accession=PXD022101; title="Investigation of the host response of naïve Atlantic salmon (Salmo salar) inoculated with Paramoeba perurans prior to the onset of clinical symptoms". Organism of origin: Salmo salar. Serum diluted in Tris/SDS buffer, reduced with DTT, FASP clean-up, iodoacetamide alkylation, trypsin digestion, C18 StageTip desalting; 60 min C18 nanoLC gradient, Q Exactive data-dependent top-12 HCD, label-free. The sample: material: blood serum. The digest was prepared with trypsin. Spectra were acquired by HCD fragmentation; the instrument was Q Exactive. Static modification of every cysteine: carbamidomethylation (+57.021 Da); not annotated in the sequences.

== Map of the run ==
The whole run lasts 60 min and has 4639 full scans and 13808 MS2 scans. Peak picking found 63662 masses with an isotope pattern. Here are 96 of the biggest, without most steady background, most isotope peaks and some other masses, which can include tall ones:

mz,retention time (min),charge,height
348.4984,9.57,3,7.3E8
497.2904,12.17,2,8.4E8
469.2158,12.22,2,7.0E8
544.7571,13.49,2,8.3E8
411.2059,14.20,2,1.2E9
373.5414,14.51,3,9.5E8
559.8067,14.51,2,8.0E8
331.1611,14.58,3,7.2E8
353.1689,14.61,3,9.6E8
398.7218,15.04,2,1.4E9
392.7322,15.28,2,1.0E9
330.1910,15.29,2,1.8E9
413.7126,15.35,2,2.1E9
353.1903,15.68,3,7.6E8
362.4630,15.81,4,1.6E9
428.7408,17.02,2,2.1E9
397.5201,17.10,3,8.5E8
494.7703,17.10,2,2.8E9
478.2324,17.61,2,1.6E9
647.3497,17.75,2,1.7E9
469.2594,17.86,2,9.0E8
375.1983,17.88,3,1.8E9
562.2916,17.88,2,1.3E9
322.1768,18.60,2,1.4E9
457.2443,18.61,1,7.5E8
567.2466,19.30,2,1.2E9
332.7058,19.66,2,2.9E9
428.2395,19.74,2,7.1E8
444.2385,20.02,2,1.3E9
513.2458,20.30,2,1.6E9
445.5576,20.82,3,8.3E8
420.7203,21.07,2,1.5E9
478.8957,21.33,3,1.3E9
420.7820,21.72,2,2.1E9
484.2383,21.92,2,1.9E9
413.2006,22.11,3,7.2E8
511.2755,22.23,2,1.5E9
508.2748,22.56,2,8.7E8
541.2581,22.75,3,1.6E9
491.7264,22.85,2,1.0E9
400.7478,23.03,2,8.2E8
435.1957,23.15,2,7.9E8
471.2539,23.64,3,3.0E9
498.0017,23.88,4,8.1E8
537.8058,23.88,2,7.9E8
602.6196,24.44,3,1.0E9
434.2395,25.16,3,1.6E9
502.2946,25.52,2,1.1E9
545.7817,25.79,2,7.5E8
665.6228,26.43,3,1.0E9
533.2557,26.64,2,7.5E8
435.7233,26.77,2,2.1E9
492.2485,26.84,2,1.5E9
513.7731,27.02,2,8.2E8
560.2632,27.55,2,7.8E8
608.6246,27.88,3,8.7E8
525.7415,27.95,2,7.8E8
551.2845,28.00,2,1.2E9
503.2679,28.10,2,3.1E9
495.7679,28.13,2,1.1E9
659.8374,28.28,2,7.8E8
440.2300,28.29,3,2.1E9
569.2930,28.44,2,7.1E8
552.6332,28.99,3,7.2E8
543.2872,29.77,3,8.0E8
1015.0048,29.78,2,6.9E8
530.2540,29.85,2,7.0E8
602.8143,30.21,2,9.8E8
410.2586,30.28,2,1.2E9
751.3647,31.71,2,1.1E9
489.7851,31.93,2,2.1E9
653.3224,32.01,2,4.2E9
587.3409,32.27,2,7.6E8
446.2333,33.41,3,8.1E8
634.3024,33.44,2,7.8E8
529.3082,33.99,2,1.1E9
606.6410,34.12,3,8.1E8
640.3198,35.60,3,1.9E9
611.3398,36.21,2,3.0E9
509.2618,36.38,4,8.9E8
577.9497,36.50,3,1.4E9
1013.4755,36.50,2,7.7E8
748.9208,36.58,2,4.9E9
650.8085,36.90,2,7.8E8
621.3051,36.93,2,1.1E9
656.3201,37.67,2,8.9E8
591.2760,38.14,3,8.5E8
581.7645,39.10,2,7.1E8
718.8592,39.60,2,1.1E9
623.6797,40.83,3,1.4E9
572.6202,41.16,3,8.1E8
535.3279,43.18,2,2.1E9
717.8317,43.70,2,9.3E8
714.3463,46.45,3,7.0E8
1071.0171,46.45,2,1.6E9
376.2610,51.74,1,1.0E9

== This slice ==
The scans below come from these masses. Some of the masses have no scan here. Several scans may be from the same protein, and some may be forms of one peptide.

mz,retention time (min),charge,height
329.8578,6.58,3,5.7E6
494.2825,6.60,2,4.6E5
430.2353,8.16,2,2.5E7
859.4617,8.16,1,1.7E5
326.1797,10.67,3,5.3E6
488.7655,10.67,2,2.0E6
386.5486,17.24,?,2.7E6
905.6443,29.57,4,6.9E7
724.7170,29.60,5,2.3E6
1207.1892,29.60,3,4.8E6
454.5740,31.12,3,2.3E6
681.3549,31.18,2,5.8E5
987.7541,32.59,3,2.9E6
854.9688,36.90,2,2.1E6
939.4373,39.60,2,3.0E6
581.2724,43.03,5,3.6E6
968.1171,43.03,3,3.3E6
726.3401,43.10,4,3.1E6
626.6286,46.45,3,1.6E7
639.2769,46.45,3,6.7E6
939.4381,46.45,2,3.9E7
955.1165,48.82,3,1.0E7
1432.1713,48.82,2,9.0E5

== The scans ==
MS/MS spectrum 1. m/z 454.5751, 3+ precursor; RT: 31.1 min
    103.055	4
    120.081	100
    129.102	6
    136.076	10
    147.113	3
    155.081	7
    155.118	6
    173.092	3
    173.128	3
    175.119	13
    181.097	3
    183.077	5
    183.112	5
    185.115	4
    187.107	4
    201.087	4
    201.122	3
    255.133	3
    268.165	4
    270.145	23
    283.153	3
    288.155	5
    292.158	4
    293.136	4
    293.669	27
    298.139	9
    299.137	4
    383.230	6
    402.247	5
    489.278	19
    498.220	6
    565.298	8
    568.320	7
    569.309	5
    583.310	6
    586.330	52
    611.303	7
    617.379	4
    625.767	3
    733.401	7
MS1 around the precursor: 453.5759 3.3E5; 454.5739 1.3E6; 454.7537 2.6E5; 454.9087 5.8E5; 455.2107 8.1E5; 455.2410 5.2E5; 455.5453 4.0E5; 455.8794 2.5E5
Assignment: EAIDTVFPSNIR
P(correct): 0.99
Fragment matches: imm(F) (120.081) | a2 (173.092) | TV-CO internal (173.128) | y1 (175.119) | b2-H2O (183.077) | TV-H2O internal (183.112) | b2 (201.087) | TV internal (201.122) | y5++ (293.669) | PSN internal (299.137) | y3 (402.247) | y4 (489.278) | y5-H2O (568.320) | y5-NH3 (569.309) | y5 (586.330) | b6-H2O (611.303) | y6 (733.401)

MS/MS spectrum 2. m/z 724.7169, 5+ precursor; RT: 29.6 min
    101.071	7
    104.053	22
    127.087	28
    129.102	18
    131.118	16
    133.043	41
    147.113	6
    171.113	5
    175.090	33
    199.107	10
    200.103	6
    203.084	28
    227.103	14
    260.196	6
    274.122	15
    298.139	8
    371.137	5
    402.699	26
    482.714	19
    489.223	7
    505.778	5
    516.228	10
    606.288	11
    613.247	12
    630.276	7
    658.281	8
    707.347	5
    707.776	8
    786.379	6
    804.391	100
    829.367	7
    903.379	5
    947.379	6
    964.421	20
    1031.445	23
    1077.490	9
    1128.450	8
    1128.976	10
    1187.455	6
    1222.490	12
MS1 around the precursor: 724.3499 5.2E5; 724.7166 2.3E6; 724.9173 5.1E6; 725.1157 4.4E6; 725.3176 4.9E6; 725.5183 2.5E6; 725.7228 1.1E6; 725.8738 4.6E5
Assignment: AMAQEKDEQPEAGGCTHASEQMGVLCPTGCELK
P(correct): 0.90
Fragment matches: imm(Q) (101.071) | imm(M) (104.053) | y1-H2O (129.102) | imm(C(cam)) (133.043) | y1 (147.113) | PT-CO internal (171.113) | a2 (175.090) | PT internal (199.107) | AQ internal (200.103) | b2 (203.084) | PE internal (227.103) | y2 (260.196) | b3 (274.122) | PEA internal (298.139) | y7++ (402.699) | y8++ (482.714) | b9++ (516.228) | y5 (606.288) | PTGCEL internal (658.281) | y7-H2O (786.379) | y7 (804.391) | b8 (903.379) | y8 (964.421) | b9 (1031.445) | b23++ (1222.490)

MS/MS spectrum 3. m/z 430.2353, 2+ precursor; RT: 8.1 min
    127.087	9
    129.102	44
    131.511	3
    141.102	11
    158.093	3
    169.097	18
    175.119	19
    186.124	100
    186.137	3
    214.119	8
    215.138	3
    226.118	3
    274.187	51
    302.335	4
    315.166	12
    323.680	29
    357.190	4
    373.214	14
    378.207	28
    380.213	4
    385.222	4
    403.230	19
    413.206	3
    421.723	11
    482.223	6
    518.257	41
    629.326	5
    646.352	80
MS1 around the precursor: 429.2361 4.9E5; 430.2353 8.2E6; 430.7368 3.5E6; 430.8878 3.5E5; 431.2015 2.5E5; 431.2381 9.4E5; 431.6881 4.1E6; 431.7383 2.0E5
Assignment: NVKDEVR
P(correct): 0.99
Fragment matches: y1-NH3 (158.093) | y1 (175.119) | a2 (186.124) | b2 (214.119) | y2 (274.187) | y5-NH3++ (315.166) | y5++ (323.680) | y6++ (373.214) | y3-H2O (385.222) | y3 (403.230) | precursor-NH3++ (421.723) | y4 (518.257) | y5-NH3 (629.326) | y5 (646.352)

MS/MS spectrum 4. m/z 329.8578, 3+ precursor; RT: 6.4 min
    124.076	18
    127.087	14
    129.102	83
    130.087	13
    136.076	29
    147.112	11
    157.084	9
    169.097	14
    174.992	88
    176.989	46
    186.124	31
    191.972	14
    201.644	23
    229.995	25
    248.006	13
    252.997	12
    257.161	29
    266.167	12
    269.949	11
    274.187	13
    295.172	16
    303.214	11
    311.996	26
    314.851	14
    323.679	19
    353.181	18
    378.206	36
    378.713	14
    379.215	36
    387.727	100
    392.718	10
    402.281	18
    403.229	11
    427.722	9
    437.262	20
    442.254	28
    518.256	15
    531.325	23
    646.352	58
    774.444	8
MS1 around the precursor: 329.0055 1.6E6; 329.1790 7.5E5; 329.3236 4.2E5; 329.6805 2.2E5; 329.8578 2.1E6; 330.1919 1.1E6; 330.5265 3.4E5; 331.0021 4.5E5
Compared with scan 3, the neutral mass is about 128.10 Da heavier. Shifted by that mass: scan 3's y1 to 303.214 (y2 here), y2 to 402.281 (y3 here), y3 to 531.325 (y4 here), y4 to 646.352 (y5 here), y5 to 774.444 (y6 here).
Assignment: NVKDEVRK
P(correct): 0.99
Fragment matches: y1-H2O (129.102) | y1-NH3 (130.087) | y1 (147.112) | a2 (186.124) | y3++ (201.644) | y4-H2O++ (257.161) | y4++ (266.167) | y2 (303.214) | y5++ (323.679) | y6-NH3++ (379.215) | y6++ (387.727) | y3 (402.281) | y7++ (437.262) | y4 (531.325) | y5 (646.352) | y6 (774.444)

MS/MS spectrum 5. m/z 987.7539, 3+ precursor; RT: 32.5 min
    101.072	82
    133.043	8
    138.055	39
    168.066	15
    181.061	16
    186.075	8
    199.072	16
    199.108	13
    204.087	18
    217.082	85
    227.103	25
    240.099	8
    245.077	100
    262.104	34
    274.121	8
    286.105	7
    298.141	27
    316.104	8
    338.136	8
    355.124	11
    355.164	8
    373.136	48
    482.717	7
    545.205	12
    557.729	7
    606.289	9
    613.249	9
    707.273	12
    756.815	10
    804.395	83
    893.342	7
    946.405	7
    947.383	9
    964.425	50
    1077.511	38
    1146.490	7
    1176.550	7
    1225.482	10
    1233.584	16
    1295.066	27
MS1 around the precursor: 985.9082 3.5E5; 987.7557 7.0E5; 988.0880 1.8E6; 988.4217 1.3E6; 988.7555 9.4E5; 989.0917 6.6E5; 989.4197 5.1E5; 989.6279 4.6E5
Against scan 2, the neutral mass is about 658.31 Da lighter. Shared peaks include scan 2's y5, y7, y8 and y8++. Moved by the same mass, divided by the ion's charge: scan 2's b8 to 245.077 (b2 here), b9 to 373.136 (b3 here), b23++ to 893.342 (b17++ here).
Assignment: DEQPEAGGCTHASEQMGVLCPTGCELK
P(correct): 0.90
Fragment matches: imm(Q) (101.072) | imm(C(cam)) (133.043) | PT internal (199.108) | a2 (217.082) | PE internal (227.103) | b2 (245.077) | LC internal (274.121) | PEA internal (298.141) | b3-H2O (355.124) | EQP internal (355.164) | b3 (373.136) | y8++ (482.717) | PTGCE internal (545.205) | y5 (606.289) | y7 (804.395) | b17++ (893.342) | y8-H2O (946.405) | y8 (964.425) | y9 (1077.511) | y21++ (1146.490) | y11 (1233.584) | y24++ (1295.066)

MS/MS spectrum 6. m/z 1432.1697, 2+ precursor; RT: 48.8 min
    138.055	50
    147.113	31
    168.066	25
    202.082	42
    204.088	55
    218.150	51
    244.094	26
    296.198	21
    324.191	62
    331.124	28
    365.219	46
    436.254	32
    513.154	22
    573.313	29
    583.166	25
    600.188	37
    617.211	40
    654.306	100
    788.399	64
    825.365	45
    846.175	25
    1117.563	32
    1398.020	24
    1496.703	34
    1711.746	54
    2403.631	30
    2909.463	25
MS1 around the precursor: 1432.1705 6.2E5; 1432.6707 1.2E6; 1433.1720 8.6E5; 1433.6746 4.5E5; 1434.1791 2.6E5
Assignment: (-17.03)-QLVSNENGDLVSQYTDSLESQHAFAK
P(correct): 0.90
Fragment matches: y1 (147.113) | SN internal (202.082) | y2 (218.150) | NE internal (244.094) | a3 (296.198) | b3 (324.191) | SNE internal (331.124) | y3 (365.219) | y4 (436.254) | y5 (573.313) | b6 (654.306) | y7 (788.399) | b8 (825.365) | y10 (1117.563) | y13 (1496.703)

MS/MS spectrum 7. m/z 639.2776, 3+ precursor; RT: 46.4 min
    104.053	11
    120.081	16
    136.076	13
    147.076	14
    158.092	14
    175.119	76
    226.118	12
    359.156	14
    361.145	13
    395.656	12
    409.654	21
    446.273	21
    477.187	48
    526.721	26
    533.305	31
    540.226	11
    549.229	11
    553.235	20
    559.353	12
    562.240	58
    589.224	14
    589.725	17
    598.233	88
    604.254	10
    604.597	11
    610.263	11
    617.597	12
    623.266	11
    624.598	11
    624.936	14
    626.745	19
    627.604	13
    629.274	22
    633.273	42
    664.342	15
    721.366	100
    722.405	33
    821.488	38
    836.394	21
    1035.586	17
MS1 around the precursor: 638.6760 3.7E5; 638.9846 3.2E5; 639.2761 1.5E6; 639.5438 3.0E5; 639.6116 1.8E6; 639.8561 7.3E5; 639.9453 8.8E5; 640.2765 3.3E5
Assignment: SSNTIYNYVDGMSSALR + a calcium ion in place of two protons (+37.947 Da) (site open)
P(correct): 0.40
Fragment matches: imm(M) (104.053) | imm(Y) (136.076) | a2 (147.076) | y1-NH3 (158.092) | y1 (175.119) | y4 (446.273) | y5 (533.305) | y16+++ (610.263) | precursor-H2O+++ (633.273) | y6 (664.342) | y7 (721.366)

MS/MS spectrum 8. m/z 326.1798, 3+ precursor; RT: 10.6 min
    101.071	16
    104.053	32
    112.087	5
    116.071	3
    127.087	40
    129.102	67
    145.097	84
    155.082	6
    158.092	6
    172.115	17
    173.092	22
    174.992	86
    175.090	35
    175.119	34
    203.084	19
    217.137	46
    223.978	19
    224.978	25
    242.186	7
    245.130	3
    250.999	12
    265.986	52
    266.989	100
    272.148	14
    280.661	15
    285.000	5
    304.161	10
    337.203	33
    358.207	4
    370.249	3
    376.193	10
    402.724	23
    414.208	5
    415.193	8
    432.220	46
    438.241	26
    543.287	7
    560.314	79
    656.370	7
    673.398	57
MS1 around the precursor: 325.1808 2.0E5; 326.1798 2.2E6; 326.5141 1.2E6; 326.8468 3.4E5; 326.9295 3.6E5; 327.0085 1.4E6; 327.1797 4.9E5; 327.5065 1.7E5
Assignment: TAMLKQER
P(correct): 0.99
Fragment matches: imm(Q) (101.071) | imm(M) (104.053) | imm(R-NH3) (112.087) | a2 (145.097) | b2-H2O (155.082) | y1-NH3 (158.092) | b2 (173.092) | AM-CO internal (175.090) | y1 (175.119) | AM internal (203.084) | ML-CO internal (217.137) | LK internal (242.186) | ML internal (245.130) | y4-NH3++ (272.148) | y4++ (280.661) | y2 (304.161) | y5++ (337.203) | y6++ (402.724) | y3-H2O (414.208) | y3-NH3 (415.193) | y3 (432.220) | y7++ (438.241) | y4-NH3 (543.287) | y4 (560.314) | y5-NH3 (656.370) | y5 (673.398)

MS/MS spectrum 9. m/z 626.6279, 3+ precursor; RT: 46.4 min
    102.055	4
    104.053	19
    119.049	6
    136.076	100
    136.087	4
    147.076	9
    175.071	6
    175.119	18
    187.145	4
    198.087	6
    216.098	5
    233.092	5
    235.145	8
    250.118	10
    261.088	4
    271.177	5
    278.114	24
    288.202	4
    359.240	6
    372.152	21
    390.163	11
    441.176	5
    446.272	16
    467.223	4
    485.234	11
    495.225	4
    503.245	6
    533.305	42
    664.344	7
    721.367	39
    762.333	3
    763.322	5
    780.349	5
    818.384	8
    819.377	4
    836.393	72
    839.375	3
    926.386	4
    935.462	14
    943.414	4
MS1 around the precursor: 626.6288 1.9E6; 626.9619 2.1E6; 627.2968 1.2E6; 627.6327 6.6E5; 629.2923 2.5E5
Assignment: SSNTIYNYVDGMSSALR
P(correct): 0.99
Fragment matches: imm(M) (104.053) | imm(Y) (136.076) | a2 (147.076) | b2 (175.071) | y1 (175.119) | NT-H2O internal (198.087) | NT internal (216.098) | YN-CO internal (250.118) | y2-NH3 (271.177) | YN internal (278.114) | y2 (288.202) | y3 (359.240) | b4-H2O (372.152) | b4 (390.163) | YNY internal (441.176) | y4 (446.272) | b5-H2O (485.234) | b5 (503.245) | y5 (533.305) | y6 (664.344) | y7 (721.367) | b7-NH3 (763.322) | b7 (780.349) | y8-H2O (818.384) | y8 (836.393) | b8-NH3 (926.386) | y9 (935.462) | b8 (943.414)

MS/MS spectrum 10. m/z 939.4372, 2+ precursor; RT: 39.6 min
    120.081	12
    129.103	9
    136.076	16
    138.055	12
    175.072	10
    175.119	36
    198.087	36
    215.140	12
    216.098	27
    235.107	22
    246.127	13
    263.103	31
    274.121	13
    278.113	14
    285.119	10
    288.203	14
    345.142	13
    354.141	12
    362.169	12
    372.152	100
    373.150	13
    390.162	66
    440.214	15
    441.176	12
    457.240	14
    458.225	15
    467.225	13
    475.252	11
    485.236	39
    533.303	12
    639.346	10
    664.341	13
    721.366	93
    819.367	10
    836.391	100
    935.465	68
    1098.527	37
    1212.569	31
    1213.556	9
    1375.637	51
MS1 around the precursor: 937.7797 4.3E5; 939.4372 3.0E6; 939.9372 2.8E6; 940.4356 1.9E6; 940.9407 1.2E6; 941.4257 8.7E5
Same neutral mass as scan 9, at another charge, but 7 min earlier. Shared peaks include scan 9's b4, y1, y2, y5, y6, y7, y8 and y9.
Assignment: SSNTIYNYVDGMSSALR
P(correct): 0.99
Fragment matches: imm(Y) (136.076) | b2 (175.072) | y1 (175.119) | NT-H2O internal (198.087) | TI internal (215.140) | NT internal (216.098) | YN internal (278.113) | y2 (288.203) | a4 (362.169) | b4-H2O (372.152) | b4 (390.162) | YNY internal (441.176) | b5-H2O (485.236) | y5 (533.303) | y6 (664.341) | y7 (721.366) | y8-NH3 (819.367) | y8 (836.391) | y9 (935.465) | y10 (1098.527) | y11 (1212.569) | y12 (1375.637)

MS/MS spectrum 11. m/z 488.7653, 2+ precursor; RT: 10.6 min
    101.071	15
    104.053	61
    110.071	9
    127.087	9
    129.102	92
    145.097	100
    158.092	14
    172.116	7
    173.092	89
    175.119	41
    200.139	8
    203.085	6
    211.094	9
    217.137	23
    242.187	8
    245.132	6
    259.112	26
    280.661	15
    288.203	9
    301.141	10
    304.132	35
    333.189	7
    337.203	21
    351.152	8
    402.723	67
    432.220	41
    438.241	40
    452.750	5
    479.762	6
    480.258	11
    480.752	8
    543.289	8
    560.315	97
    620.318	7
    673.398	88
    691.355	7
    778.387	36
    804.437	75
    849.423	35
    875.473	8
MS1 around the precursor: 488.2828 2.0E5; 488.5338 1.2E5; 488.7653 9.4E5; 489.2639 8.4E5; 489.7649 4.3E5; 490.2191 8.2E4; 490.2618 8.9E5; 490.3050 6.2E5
The same neutral mass as scan 8, at another charge and at about the same time. Shared peaks include scan 8's y1, y3, y4, y4++, y5, y5++, y6++ and y7++.
Assignment: TAMLKQER
P(correct): 0.99
Fragment matches: imm(Q) (101.071) | imm(M) (104.053) | a2 (145.097) | y1-NH3 (158.092) | b2 (173.092) | y1 (175.119) | AM internal (203.085) | ML-CO internal (217.137) | LK internal (242.187) | ML internal (245.132) | y4++ (280.661) | b3 (304.132) | y5++ (337.203) | y6++ (402.723) | y3 (432.220) | y7++ (438.241) | precursor-H2O++ (479.762) | y4-NH3 (543.289) | y4 (560.315) | y5 (673.398) | y6 (804.437) | y7 (875.473)

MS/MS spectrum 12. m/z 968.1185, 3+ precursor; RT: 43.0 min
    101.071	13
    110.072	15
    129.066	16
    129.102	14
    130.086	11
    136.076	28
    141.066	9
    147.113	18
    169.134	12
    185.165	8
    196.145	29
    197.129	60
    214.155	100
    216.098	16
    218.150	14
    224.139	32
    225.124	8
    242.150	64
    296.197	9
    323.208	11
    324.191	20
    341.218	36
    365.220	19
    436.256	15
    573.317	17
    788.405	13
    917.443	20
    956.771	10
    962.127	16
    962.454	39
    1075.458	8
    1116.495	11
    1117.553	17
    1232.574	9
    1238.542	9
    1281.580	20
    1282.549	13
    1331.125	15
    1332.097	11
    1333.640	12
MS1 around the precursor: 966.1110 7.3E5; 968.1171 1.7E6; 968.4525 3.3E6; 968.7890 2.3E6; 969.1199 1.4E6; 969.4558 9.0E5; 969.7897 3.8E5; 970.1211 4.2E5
Relative to scan 6, this peptide measures about 39.01 Da heavier. Shared peaks include scan 6's y1, y2, y3, y4, y5, y7 and y10.
Assignment: QLVSNENGDLVSQYTDSLESQHAFAK with a sodium ion in place of a proton (+21.982 Da); the site is not settled
P(correct): 0.90
Fragment matches: a1 (101.071) | imm(H) (110.072) | y1-H2O (129.102) | y1-NH3 (130.086) | imm(Y) (136.076) | y1 (147.113) | a2 (214.155) | SQ internal (216.098) | y2 (218.150) | b2-H2O (224.139) | b2-NH3 (225.124) | b2 (242.150) | b3-H2O (323.208) | b3-NH3 (324.191) | b3 (341.218) | y3 (365.220) | y4 (436.256) | y5 (573.317) | y7 (788.405) | y8 (917.443) | precursor-H2O+++ (962.127) | precursor-NH3+++ (962.454) | b10-NH3 (1075.458) | y20++ (1116.495) | y10 (1117.553) | y11 (1232.574) | y23++ (1281.580) | y24++ (1331.125) | y12 (1333.640)

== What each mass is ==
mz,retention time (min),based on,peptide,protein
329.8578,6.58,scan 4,NVKDEVRK,Fibrinogen beta chain (A0A1S3NAJ7)
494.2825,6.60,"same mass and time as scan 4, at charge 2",NVKDEVRK,Fibrinogen beta chain (A0A1S3NAJ7)
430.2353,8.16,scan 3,NVKDEVR,Fibrinogen beta chain (A0A1S3NAJ7)
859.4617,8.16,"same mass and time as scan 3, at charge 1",NVKDEVR,Fibrinogen beta chain (A0A1S3NAJ7)
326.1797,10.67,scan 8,TAMLKQER,Fibrinogen beta chain (A0A1S3NAJ7)
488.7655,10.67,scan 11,TAMLKQER,Fibrinogen beta chain (A0A1S3NAJ7)
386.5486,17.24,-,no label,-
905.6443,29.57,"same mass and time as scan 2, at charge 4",AMAQEKDEQPEAGGCTHASEQMGVLCPTGCELK,Fibrinogen beta chain (A0A1S3NAJ7)
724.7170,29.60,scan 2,AMAQEKDEQPEAGGCTHASEQMGVLCPTGCELK,Fibrinogen beta chain (A0A1S3NAJ7)
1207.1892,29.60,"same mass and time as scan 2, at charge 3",AMAQEKDEQPEAGGCTHASEQMGVLCPTGCELK,Fibrinogen beta chain (A0A1S3NAJ7)
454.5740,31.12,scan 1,EAIDTVFPSNIR,Fibrinogen beta chain (A0A1S3NAJ7)
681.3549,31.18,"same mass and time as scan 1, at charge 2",EAIDTVFPSNIR,Fibrinogen beta chain (A0A1S3NAJ7)
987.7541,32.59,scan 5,DEQPEAGGCTHASEQMGVLCPTGCELK,Fibrinogen beta chain (A0A1S3NAJ7)
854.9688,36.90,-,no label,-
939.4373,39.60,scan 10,SSNTIYNYVDGMSSALR,Fibrinogen beta chain (A0A1S3NAJ7)
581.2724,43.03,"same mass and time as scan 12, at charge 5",QLVSNENGDLVSQYTDSLESQHAFAK + a sodium ion in place of a proton (+21.982 Da) (site open),Fibrinogen beta chain (A0A1S3NAJ7)
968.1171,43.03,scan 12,QLVSNENGDLVSQYTDSLESQHAFAK with a sodium ion in place of a proton (+21.982 Da) (unlocalised),Fibrinogen beta chain (A0A1S3NAJ7)
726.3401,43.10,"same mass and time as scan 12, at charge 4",QLVSNENGDLVSQYTDSLESQHAFAK with a sodium ion in place of a proton (+21.982 Da) (unlocalised),Fibrinogen beta chain (A0A1S3NAJ7)
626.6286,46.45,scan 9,SSNTIYNYVDGMSSALR,Fibrinogen beta chain (A0A1S3NAJ7)
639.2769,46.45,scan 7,"SSNTIYNYVDGMSSALR plus a calcium ion in place of two protons (+37.947 Da), site not determined (only a guess)","Fibrinogen beta chain (A0A1S3NAJ7), if the peptide is right"
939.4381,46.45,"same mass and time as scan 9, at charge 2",SSNTIYNYVDGMSSALR,Fibrinogen beta chain (A0A1S3NAJ7)
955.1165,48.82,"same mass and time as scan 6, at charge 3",(-17.03)-QLVSNENGDLVSQYTDSLESQHAFAK,Fibrinogen beta chain (A0A1S3NAJ7)
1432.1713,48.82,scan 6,(-17.03)-QLVSNENGDLVSQYTDSLESQHAFAK,Fibrinogen beta chain (A0A1S3NAJ7)

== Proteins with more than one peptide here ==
- Scans 1, 2, 3, 4, 5, 6, 8, 9, 10, 11 and 12: 8 peptides of Fibrinogen beta chain (LOC106578170, A0A1S3NAJ7). These scans cover residues 77-125, 136-152 and 155-192 of its 486 residues. Scan 7 may belong here too.